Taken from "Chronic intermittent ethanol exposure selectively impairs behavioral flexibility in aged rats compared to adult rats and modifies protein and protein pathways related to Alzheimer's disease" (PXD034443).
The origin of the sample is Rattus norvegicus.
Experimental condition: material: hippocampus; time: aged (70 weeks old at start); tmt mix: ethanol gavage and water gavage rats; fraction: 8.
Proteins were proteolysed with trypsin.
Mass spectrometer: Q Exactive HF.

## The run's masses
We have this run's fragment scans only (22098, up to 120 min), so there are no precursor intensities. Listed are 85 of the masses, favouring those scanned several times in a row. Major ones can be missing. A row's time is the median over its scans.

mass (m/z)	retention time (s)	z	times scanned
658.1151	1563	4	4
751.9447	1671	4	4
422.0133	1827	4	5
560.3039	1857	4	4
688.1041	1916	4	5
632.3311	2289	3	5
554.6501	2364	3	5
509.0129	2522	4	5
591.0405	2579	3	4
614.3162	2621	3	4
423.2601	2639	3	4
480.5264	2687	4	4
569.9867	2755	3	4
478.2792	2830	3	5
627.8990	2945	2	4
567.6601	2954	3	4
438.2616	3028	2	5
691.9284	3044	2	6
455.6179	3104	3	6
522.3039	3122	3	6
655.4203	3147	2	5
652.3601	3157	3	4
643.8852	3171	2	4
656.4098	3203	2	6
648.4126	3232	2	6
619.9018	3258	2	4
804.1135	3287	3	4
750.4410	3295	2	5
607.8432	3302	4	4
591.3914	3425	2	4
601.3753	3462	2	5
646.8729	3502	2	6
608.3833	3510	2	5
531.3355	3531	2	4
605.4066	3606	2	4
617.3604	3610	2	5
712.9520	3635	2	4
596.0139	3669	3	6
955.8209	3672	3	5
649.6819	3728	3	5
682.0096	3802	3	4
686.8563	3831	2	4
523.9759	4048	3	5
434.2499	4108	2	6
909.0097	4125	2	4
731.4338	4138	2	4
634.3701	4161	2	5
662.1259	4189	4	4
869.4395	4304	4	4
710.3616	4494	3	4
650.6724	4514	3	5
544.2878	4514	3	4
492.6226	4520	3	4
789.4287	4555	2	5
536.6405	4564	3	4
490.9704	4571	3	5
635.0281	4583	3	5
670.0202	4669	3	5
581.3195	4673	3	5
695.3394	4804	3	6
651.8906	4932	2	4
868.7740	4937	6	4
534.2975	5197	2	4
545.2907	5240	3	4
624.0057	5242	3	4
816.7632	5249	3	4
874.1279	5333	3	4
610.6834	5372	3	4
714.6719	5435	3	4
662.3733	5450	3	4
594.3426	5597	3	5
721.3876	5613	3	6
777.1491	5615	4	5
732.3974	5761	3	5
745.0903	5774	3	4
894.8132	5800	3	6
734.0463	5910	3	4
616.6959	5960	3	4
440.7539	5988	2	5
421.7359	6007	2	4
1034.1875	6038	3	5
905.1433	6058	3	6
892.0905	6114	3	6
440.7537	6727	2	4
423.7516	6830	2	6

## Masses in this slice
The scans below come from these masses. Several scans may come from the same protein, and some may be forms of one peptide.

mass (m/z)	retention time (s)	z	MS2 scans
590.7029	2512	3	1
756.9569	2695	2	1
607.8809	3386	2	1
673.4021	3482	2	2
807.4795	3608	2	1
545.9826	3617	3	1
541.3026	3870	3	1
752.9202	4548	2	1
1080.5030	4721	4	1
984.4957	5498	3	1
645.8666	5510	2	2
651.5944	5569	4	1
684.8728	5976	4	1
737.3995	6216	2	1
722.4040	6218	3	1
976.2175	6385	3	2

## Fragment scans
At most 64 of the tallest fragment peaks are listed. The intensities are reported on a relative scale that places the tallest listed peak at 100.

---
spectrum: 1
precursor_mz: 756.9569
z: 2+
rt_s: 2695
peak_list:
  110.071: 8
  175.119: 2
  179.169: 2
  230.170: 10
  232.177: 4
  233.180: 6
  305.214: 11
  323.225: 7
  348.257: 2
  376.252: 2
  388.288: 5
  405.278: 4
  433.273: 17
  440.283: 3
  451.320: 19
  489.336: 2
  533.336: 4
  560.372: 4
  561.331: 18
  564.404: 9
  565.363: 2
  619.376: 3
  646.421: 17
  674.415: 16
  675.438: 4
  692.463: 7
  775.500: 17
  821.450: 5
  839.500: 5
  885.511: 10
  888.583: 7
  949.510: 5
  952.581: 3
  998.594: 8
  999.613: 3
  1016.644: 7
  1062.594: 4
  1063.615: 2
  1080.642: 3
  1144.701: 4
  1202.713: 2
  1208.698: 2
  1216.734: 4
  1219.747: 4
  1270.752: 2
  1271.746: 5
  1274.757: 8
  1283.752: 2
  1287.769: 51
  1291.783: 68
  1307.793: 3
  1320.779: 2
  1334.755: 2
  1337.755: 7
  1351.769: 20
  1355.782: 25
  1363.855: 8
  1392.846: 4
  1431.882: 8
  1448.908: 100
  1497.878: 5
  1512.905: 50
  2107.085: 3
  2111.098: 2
Rank 1: [+304.2071]-QQIM[+15.9949]QLK[+304.2071]
Estimated probability: 0.99
Alternative assignments: none close
Matched peaks:
mz,ion
1512.905,p
451.320,y1
561.331,b2
646.421,a3
775.500,y4-64
433.273,b1
674.415,b3
305.214,whole tag
885.511,b5-64
564.404,y2
998.594,b6-64
692.463,y3
888.583,y5-64
1016.644,y6-64
949.510,b5
839.500,y4
821.450,b4
1062.594,b6
533.336,a2
675.438,y3-17
405.278,a1
1080.642,y6
952.581,y5
1063.615,y6-17

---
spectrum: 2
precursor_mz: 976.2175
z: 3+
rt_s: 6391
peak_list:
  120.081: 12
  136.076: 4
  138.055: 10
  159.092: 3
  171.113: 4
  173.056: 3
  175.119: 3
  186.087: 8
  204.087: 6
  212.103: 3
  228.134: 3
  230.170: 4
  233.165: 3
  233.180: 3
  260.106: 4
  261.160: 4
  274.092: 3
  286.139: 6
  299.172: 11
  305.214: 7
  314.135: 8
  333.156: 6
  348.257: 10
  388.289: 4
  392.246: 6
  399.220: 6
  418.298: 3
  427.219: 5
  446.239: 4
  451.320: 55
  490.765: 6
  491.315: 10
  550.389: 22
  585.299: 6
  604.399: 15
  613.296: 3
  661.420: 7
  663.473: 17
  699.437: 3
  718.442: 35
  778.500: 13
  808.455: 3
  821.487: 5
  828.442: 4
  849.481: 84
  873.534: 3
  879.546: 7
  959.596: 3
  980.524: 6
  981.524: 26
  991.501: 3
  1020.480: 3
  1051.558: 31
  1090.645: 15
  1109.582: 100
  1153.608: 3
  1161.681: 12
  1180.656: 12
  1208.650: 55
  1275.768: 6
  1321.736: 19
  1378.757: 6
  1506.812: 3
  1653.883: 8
Rank 1: [+304.2071]-SVIGGMMAGVIGQFLANPTDLVK[+304.2071]
Estimated probability: 0.99
Alternative assignments: none close
Matched peaks:
mz,ion
849.481,b6
451.320,y1
718.442,b5
1051.558,b8
550.389,y2
663.473,y3
604.399,b3
1090.645,y7
778.500,y4
120.081,F immonium
1161.681,y8
299.172,int IGQ
491.315,b2
186.087,int GQ
314.135,int PTD
305.214,whole tag
879.546,y5
661.420,b4
333.156,int GQF
392.246,b1
980.524,b7
427.219,int PTDL
821.487,a6
446.239,int IGQF
260.106,int MAG
171.113,int IG
261.160,int FL
228.134,int IGG
233.165,int FL-28
212.103,int NP
1153.608,y20-17^2

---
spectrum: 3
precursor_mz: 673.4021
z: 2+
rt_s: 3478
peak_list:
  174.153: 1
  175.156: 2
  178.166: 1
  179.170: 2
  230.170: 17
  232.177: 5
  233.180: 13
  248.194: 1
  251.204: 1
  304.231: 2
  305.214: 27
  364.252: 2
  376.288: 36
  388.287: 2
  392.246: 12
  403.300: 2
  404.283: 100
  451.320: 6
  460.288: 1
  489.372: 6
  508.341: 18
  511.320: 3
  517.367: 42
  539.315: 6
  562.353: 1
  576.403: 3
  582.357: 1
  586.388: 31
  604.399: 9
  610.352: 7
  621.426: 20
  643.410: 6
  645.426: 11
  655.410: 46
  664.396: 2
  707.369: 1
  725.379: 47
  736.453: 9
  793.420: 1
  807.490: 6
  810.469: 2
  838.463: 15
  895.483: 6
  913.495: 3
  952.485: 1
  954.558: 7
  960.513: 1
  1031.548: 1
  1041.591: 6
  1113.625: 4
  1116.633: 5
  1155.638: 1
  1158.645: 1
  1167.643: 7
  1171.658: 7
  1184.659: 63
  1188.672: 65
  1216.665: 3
Rank 1: [+304.2071]-SFADIGK[+304.2071]
Estimated probability: 0.99
Alternative assignments: none close
Matched peaks:
mz,ion
725.379,b4
305.214,whole tag
621.426,y3
508.341,y2
838.463,b5
392.246,b1
604.399,y3-17
736.453,y4
610.352,b3
954.558,y6
895.483,b6
807.490,y5
539.315,b2
451.320,y1
511.320,a2
664.396,p-18^2
810.469,a5
364.252,a1
582.357,a3
707.369,b4-18

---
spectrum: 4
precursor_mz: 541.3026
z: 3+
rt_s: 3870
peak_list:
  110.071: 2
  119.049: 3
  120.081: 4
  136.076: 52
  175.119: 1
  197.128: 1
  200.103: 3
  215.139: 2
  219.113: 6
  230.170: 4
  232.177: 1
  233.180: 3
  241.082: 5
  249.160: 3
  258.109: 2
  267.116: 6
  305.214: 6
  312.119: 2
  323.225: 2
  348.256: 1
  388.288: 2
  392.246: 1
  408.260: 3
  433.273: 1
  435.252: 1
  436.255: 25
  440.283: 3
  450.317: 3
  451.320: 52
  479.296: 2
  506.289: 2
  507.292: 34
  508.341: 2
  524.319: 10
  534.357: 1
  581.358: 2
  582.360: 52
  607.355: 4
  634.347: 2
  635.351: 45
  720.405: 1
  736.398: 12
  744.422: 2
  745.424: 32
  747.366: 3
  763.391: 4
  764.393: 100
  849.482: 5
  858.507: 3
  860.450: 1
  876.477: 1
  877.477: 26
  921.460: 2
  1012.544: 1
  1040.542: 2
Rank 1: [+304.2071]-MAQELYMK[+304.2071]
Estimated probability: 0.99
Alternative assignments: none close
Matched peaks:
mz,ion
764.393,b4
582.360,y2
451.320,y1
136.076,Y immonium
635.351,b3
507.292,b2
745.424,y3
877.477,b5
436.255,b1
736.398,a4
305.214,whole tag
849.482,a5
607.355,a3
408.260,a1
858.507,y4
747.366,b4-17
200.103,int AQ
258.109,int QE
479.296,a2
1040.542,b6
860.450,b5-17
1012.544,a6

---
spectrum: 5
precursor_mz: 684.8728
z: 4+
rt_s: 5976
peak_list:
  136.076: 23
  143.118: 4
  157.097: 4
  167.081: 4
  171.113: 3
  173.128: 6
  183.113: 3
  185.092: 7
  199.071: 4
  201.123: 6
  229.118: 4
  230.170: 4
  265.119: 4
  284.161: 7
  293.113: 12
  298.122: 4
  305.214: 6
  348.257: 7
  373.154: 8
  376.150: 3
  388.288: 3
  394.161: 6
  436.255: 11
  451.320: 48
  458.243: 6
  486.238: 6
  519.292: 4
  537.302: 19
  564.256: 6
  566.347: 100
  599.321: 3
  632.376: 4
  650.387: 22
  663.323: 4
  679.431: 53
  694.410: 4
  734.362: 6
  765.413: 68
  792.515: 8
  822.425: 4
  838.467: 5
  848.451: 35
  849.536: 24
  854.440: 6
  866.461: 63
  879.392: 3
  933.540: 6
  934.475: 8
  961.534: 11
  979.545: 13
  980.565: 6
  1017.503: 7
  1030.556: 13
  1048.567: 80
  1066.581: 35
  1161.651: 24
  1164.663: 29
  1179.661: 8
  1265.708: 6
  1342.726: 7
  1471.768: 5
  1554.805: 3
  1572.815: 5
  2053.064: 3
Rank 1: [+304.2071]-MTLDTLSIYETPSMGLLDK[+304.2071]
Estimated probability: 0.99
Alternative assignments: none close
Matched peaks:
mz,ion
566.347,y2
1048.567,b7-18
765.413,b4
866.461,b5
679.431,y3
451.320,y1
848.451,b5-18
1066.581,b7
1164.663,y8
1161.651,b8-18
849.536,y5
136.076,Y immonium
650.387,b3
537.302,b2
979.545,b6
293.113,int YE
436.255,b1
961.534,b6-18
373.154,int PSMG
1179.661,b8
792.515,y4
185.092,int PS
1342.726,b9
201.123,int LS
173.128,int LS-28
305.214,whole tag
394.161,int YET
1265.708,y9
486.238,int PSMGL
1471.768,b10
1572.815,b11
838.467,a5
632.376,b3-18
167.081,int PS-18
519.292,b2-18
265.119,int YE-28
229.118,int LD
157.097,int PS-28
143.118,int GL-28
599.321,int PSMGLL
183.113,int LS-18
376.150,int YET-18
1554.805,b11-18
171.113,int GL

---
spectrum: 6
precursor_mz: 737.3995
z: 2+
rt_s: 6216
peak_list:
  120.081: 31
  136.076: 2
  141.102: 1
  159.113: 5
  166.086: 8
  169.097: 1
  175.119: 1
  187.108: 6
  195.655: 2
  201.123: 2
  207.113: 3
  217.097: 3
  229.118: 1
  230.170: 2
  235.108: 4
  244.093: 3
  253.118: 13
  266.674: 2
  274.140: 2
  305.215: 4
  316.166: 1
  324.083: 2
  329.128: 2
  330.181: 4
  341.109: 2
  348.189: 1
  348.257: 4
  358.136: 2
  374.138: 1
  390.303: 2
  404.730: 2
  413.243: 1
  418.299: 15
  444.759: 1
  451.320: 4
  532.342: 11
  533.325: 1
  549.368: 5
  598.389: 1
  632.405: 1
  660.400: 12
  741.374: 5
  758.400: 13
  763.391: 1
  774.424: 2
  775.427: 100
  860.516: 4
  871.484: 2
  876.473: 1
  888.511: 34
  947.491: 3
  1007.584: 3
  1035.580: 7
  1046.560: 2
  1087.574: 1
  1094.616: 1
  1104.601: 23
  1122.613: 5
Rank 1: [+304.2071]-LNQDLFSVSF
Estimated probability: 0.99
Alternative assignments: none close
Matched peaks:
mz,ion
775.427,b4
888.511,b5
120.081,F immonium
1104.601,b7-18
418.299,b1
253.118,y2
758.400,b4-17
660.400,b3
532.342,b2
166.086,y1
1035.580,b6
187.108,int SV
1122.613,b7
159.113,int SV-28
860.516,a5
235.108,y2-18
305.215,whole tag
330.181,int LFS-18
1007.584,a6
244.093,int QD
358.136,int NQD
274.140,int SVS
201.123,int DL-28
390.303,a1
871.484,b5-17
632.405,a3
1094.616,a7
229.118,int DL
348.189,int LFS
169.097,int SV-18

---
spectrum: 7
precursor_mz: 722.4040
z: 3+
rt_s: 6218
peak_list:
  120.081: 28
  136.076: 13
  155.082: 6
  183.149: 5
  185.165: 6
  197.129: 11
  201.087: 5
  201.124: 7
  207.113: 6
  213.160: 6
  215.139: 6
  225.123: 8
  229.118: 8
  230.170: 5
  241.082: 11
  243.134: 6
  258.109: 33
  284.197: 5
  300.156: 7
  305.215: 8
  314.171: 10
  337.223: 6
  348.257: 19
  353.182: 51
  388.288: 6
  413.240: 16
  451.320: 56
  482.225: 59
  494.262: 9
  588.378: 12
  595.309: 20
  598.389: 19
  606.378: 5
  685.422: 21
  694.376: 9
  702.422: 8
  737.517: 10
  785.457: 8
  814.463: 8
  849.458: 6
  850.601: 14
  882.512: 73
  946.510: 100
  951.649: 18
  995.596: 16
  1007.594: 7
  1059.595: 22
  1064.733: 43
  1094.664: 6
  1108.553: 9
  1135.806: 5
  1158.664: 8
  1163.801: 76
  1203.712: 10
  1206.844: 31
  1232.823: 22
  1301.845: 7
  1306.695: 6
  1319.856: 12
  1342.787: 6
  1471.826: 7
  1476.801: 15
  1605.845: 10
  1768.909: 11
Rank 1: unassigned

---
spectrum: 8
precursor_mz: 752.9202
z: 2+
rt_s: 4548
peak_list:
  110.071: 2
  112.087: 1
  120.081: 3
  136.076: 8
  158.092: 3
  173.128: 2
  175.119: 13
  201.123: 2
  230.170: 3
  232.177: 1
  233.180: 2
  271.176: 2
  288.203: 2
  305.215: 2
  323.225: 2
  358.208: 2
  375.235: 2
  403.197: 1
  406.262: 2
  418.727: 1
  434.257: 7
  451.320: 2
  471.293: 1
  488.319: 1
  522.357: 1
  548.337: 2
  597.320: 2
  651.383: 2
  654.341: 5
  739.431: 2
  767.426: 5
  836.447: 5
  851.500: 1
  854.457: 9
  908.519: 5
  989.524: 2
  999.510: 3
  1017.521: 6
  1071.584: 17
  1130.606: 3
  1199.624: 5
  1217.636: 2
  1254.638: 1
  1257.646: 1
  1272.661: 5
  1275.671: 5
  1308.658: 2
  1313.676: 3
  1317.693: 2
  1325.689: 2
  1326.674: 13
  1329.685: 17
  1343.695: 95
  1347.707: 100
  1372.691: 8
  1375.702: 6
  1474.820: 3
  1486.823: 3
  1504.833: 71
Rank 1: [+304.2071]-EYGLSYLSLR
Estimated probability: 0.99
Alternative assignments: none close
Matched peaks:
mz,ion
1504.833,p
1071.584,y9
175.119,y1
854.457,b5
136.076,Y immonium
434.257,b1
1017.521,b6
908.519,y8
836.447,b5-18
1199.624,b8-18
767.426,b4
654.341,b3
999.510,b6-18
1130.606,b7
158.092,y1-17
358.208,y3-17
305.215,whole tag
651.383,y5
597.320,b2
406.262,a1
989.524,a6
375.235,y3
271.176,y2-17
739.431,a4
1217.636,b8
288.203,y2
488.319,y4
112.087,R-17 immonium
851.500,y7
471.293,y4-17

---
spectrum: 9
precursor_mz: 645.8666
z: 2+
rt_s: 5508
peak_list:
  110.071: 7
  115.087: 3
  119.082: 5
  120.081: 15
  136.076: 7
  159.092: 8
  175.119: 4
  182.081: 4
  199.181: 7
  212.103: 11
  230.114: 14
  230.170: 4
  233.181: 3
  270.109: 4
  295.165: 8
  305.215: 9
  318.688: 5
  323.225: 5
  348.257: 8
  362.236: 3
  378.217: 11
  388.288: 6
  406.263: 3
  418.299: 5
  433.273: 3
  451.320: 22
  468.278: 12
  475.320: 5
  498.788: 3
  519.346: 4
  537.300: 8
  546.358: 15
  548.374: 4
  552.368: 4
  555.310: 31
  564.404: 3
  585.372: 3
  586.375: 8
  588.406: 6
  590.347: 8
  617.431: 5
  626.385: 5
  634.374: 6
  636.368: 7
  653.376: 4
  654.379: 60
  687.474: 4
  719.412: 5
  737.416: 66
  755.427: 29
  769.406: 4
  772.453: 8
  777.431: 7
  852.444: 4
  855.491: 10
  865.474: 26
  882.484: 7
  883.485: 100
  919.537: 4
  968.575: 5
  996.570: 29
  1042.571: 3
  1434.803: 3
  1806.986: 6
Rank 1: [+304.2071]-YSVTQLIY
Estimated probability: 0.99
Alternative assignments: none close
Matched peaks:
mz,ion
883.485,b5
737.416,b4-18
654.379,b3
555.310,b2
996.570,b6
755.427,b4
865.474,b5-18
230.114,int TQ
468.278,b1
212.103,int TQ-18
855.491,a5
305.215,whole tag
295.165,y2
537.300,b2-18
636.368,b3-18
136.076,Y immonium
626.385,a3
968.575,a6
182.081,y1

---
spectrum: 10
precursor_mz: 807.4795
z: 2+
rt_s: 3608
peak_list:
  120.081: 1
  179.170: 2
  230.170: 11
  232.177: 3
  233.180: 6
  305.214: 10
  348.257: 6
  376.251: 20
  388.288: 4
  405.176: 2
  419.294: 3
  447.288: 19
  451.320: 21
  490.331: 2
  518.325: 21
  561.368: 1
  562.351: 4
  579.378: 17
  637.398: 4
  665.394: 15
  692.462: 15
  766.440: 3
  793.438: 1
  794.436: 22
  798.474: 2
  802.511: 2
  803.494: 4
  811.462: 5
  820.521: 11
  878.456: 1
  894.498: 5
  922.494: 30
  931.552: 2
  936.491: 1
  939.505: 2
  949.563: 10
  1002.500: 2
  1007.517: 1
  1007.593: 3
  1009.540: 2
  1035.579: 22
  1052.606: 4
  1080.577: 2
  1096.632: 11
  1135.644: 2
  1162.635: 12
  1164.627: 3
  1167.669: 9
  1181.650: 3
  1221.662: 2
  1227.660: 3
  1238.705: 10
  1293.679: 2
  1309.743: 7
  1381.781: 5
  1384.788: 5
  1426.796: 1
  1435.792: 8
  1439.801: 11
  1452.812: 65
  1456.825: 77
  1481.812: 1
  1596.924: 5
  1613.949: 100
Rank 1: [+304.2071]-AAAFEQLQK[+304.2071]
Estimated probability: 0.99
Alternative assignments: none close
Matched peaks:
mz,ion
1613.949,p
922.494,b6
794.436,b5
1035.579,b7
451.320,y1
518.325,b3
376.251,b1
447.288,b2
579.378,y2
665.394,b4
692.462,y3
820.521,y4
1096.632,y6
305.214,whole tag
949.563,y5
1238.705,y8
1167.669,y7
348.257,a1
894.498,a6
803.494,y4-17
562.351,y2-17
637.398,a4
766.440,a5
419.294,a2
490.331,a3
931.552,y5-18
798.474,p-18^2
405.176,int FEQ
802.511,y4-18
561.368,y2-18
120.081,F immonium

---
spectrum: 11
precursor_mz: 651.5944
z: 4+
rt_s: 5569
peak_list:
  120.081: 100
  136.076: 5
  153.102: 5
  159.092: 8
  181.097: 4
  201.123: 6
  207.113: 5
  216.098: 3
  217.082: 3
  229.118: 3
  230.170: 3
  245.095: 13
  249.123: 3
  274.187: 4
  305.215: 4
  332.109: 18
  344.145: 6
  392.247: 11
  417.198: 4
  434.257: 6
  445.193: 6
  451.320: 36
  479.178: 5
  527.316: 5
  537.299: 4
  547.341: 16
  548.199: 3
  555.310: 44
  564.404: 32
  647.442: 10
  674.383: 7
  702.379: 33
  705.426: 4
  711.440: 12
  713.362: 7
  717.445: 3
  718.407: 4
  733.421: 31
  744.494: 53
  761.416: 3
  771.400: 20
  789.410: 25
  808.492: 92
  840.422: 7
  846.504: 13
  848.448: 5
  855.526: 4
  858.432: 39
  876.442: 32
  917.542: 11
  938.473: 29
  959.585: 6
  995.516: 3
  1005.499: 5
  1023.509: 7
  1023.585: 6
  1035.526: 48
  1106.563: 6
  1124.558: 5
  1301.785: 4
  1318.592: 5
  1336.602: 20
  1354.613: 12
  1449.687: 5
Rank 1: [+304.2071]-SYFSSFTDDIISQPM[+15.9949]LK[+304.2071]
Estimated probability: 0.99
Alternative assignments: none close
Matched peaks:
mz,ion
120.081,F immonium
808.492,y4
744.494,y4-64
555.310,b2
858.432,b5-18
451.320,y1
702.379,b3
564.404,y2
876.442,b5
789.410,b4
771.400,b4-18
1336.602,b9-18
332.109,int TDD
245.095,int PM[+15.9949]
1354.613,b9
711.440,y3
392.247,b1
647.442,y3-64
1023.509,b6
674.383,a3
344.145,int DDI
201.123,int IS
1106.563,y16^2
445.193,int TDDI
959.585,y6-64
1023.585,y6
1124.558,b7
1005.499,b6-18
848.448,a5
1449.687,b10-18
527.316,a2
136.076,Y immonium
479.178,int FTDD
537.299,b2-18
305.215,whole tag
761.416,a4
216.098,int SQ
995.516,a6
217.082,int TD
249.123,int FT
229.118,int DI

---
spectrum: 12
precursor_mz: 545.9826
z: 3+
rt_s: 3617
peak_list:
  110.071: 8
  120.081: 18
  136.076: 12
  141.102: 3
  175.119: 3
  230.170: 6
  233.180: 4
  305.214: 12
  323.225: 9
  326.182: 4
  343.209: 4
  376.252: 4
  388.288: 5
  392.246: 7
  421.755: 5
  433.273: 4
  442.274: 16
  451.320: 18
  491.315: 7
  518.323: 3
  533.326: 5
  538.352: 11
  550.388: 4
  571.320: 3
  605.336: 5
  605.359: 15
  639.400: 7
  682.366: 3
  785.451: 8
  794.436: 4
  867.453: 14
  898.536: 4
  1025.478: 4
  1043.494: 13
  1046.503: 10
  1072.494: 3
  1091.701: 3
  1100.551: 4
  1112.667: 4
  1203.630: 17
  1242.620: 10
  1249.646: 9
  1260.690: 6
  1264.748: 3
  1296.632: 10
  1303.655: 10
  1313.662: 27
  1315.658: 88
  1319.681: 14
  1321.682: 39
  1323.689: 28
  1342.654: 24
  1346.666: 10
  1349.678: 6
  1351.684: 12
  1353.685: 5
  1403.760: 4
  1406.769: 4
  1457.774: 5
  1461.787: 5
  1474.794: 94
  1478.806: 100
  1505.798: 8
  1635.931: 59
Rank 1: no peptide assigned

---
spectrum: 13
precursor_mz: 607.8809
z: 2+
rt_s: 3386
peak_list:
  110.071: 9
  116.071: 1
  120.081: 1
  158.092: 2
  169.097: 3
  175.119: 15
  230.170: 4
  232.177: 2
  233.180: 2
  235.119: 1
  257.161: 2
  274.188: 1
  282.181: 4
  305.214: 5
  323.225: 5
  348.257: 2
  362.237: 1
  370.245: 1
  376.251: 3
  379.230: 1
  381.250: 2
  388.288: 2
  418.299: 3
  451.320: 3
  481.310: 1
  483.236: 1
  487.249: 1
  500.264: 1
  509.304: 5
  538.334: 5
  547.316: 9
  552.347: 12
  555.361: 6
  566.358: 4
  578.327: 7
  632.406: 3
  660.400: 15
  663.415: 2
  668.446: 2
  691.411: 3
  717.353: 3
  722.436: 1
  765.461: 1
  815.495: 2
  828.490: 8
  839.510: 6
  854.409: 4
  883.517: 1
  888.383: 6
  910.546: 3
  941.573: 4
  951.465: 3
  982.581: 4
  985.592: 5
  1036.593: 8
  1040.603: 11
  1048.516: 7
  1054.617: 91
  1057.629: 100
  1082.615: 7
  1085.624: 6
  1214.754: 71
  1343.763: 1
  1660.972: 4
Rank 1: [+304.2071]-AGNIPALVR
Estimated probability: 0.99
Alternative assignments: none close
Matched peaks:
mz,ion
1214.754,p
660.400,b4
175.119,y1
547.316,b3
828.490,b6
555.361,y5
839.510,y8
305.214,whole tag
538.334,y5-17
941.573,b7
632.406,a4
376.251,b1
668.446,y6
257.161,y2-17
158.092,y1-17
348.257,a1
370.245,y3-17
765.461,y7-17
274.188,y2

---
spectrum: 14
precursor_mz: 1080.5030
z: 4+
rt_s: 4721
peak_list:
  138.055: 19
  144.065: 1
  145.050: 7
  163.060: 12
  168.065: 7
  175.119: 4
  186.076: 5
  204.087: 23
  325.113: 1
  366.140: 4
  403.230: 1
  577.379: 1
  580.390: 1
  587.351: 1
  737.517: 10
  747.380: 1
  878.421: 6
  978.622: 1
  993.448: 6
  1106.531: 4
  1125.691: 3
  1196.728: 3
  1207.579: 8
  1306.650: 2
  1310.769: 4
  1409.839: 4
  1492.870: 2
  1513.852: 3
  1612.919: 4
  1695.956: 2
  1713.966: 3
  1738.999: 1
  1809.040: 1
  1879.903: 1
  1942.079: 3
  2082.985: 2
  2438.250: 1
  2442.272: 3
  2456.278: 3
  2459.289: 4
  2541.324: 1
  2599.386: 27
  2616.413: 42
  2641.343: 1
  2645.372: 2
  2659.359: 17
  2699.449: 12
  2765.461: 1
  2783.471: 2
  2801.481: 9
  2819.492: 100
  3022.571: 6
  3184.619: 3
Rank 1: [+304.2071]-K[+304.2071]PGSFAN[+1702.5813]VTIDMC[+57.0215]AIIDR
Estimated probability: 0.90
Alternative assignments: none close
Matched peaks:
mz,ion
2819.492,Y1
2616.413,Y0
204.087,oxonium HexNAc
138.055,oxonium HexNAc fragment
737.517,b1
1207.579,y10
168.065,oxonium HexNAc-2H2O
3022.571,Y2
878.421,y7
993.448,y8
186.076,oxonium HexNAc-H2O
1310.769,b7
1409.839,b8
175.119,y1
1106.531,y9
366.140,oxonium HexHexNAc
1196.728,b6
1125.691,b5
3184.619,Y3
1306.650,y11
1492.870,b9-18
144.065,oxonium HexNAc fragment
747.380,y6
1738.999,b11
1879.903,y17
978.622,b4
403.230,y3
587.351,y5

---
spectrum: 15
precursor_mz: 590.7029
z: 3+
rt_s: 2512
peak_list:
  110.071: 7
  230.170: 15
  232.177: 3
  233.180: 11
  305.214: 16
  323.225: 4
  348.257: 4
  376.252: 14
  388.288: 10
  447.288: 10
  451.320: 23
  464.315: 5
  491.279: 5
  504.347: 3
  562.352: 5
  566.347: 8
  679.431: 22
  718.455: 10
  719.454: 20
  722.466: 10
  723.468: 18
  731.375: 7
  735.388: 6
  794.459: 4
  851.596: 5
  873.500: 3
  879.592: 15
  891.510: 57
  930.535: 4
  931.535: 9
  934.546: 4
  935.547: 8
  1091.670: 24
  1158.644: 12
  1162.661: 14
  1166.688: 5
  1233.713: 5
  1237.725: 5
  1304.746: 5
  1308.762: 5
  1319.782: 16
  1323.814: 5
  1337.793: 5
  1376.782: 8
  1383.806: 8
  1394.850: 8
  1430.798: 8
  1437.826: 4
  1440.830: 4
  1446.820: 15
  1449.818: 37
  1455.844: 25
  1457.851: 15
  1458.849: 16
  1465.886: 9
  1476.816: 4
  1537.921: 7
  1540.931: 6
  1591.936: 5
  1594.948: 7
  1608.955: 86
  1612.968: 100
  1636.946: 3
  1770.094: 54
Rank 1: [+304.2071]-AAK[+304.2071]PDLDK[+304.2071]
Estimated probability: 0.99
Alternative assignments: none close
Matched peaks:
mz,ion
891.510,y5
1770.094,p
1091.670,b5
451.320,y1
679.431,y3
305.214,whole tag
1319.782,b7
879.592,b3
376.252,b1
447.288,b2
566.347,y2
1394.850,y7
1323.814,y6
851.596,a3
794.459,y4
348.257,a1
873.500,y5-18

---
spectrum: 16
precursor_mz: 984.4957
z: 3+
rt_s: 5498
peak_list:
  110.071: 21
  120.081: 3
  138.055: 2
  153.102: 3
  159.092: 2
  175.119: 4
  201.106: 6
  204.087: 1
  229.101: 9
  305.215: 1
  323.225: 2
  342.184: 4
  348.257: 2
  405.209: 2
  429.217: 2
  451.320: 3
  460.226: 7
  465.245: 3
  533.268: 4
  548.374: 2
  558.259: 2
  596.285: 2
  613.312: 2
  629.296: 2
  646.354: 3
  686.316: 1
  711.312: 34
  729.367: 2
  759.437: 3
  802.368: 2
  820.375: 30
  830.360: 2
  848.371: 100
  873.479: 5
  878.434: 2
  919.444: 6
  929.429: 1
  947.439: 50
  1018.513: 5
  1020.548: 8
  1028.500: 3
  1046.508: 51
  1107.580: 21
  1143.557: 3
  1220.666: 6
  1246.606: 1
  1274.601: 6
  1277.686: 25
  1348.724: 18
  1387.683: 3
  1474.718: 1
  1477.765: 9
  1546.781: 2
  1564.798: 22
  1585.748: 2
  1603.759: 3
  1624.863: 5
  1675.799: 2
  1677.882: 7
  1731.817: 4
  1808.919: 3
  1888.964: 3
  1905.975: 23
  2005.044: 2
Rank 1: [+304.2071]-C[+57.0215]MDHVVPMISEAGLSFNLIQTER
Estimated probability: 0.99
Alternative assignments: none close
Matched peaks:
mz,ion
848.371,b4
1046.508,b6
947.439,b5
711.312,b3
820.375,a4
1277.686,y11
1905.975,y17
1564.798,y14
110.071,H immonium
1107.580,y9
1348.724,y12
229.101,int PM
1477.765,y13
1020.548,y8
1677.882,y15
1274.601,b8
1220.666,y10
919.444,a5
201.106,int PM-28
873.479,y7
1018.513,a6
342.184,int PMI
1731.817,b13
175.119,y1
533.268,y4
1387.683,b9
1808.919,y16
646.354,y5
465.245,b1
759.437,y6
1143.557,b7
120.081,F immonium
1888.964,y17-17
1028.500,b6-18
1603.759,b11
596.285,b2
1585.748,b11-18
1546.781,y14-18
830.360,b4-18
2005.044,y18
405.209,y3
558.259,int PMISE
429.217,int PMIS
629.296,int PMISEA
305.215,whole tag
1246.606,a8
1474.718,b10
929.429,b5-18

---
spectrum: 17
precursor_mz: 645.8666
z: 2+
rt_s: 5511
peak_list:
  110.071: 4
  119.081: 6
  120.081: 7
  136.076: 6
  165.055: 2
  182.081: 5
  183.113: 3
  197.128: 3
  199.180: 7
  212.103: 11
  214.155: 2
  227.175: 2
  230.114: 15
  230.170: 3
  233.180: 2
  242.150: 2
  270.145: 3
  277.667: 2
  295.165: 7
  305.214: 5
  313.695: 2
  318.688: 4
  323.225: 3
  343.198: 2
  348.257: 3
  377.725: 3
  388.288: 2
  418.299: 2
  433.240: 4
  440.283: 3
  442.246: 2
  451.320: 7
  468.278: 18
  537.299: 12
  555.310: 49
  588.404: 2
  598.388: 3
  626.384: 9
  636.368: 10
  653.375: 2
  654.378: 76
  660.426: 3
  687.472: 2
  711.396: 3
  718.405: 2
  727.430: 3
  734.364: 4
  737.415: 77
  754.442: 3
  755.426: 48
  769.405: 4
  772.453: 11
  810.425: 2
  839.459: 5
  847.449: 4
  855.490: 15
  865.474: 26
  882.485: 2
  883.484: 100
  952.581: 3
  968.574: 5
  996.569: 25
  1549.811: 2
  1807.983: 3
The same precursor as scan 9 and at about the same time. Recurring here: scan 9's b1, b2, b3, b4, b5, b6, y1 and y2.
Rank 1: [+304.2071]-YSVTQLIY
Estimated probability: 0.99
Alternative assignments: none close
Matched peaks:
mz,ion
883.484,b5
737.415,b4-18
654.378,b3
555.310,b2
755.426,b4
865.474,b5-18
996.569,b6
468.278,b1
230.114,int TQ
855.490,a5
537.299,b2-18
212.103,int TQ-18
636.368,b3-18
626.384,a3
295.165,y2
199.180,int LI-28
136.076,Y immonium
968.574,a6
182.081,y1
305.214,whole tag
440.283,a1
727.430,a4
214.155,int QL-28
227.175,int LI
242.150,int QL
343.198,int TQL

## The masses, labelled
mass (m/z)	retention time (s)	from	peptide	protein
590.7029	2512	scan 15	[+304.2071]-AAK[+304.2071]PDLDK[+304.2071]	Tomm70
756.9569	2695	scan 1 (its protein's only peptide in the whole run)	[+304.2071]-QQIM[+15.9949]QLK[+304.2071]	Gpc1 (rests on one peptide)
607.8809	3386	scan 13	[+304.2071]-AGNIPALVR	Cse1l
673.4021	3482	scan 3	[+304.2071]-SFADIGK[+304.2071]	Slc4a10 (or a close relative)
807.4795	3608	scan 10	[+304.2071]-AAAFEQLQK[+304.2071]	Tomm70
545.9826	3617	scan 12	unassigned	-
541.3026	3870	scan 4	[+304.2071]-MAQELYMK[+304.2071]	Eif3b
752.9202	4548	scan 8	[+304.2071]-EYGLSYLSLR	Slc4a10
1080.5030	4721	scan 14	[+304.2071]-K[+304.2071]PGSFAN[+1702.5813]VTIDMC[+57.0215]AIIDR	Cntnap2
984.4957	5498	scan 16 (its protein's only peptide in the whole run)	[+304.2071]-C[+57.0215]MDHVVPMISEAGLSFNLIQTER	Sphk2 (rests on one peptide)
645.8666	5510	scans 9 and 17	[+304.2071]-YSVTQLIY	Cntnap2
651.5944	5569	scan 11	[+304.2071]-SYFSSFTDDIISQPM[+15.9949]LK[+304.2071]	Tomm70
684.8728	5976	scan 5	[+304.2071]-MTLDTLSIYETPSMGLLDK[+304.2071]	Eif3b
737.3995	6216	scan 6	[+304.2071]-LNQDLFSVSF	Cntnap2
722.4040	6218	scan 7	unassigned	-
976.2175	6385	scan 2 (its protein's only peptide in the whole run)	[+304.2071]-SVIGGMMAGVIGQFLANPTDLVK[+304.2071]	Slc25a27 (rests on one peptide)

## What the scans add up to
- Scans 3 and 8: 2 peptides of Sodium-driven chloride bicarbonate exchanger (Slc4a10, Q80ZA5). These scans cover residues 238-244 and 584-593 of its 1117 residues. 1 of the peptides could also come from a close relative.
- Scans 4 and 5: 2 peptides of Eukaryotic translation initiation factor 3 subunit B (Eif3b, Q4G061). These scans cover residues 424-442 and 746-753 of its 797 residues.
- Scans 6, 9, 14 and 17: 3 peptides of Contactin associated protein 2 (Cntnap2, A0A8I6GH02). These scans cover residues 390-399, 540-557 and 658-665 of its 1332 residues.
- Scans 10, 11 and 15: 3 peptides of Mitochondrial import receptor subunit TOM70 (Tomm70, Q75Q39). These scans cover residues 162-170, 261-277 and 349-356 of its 610 residues.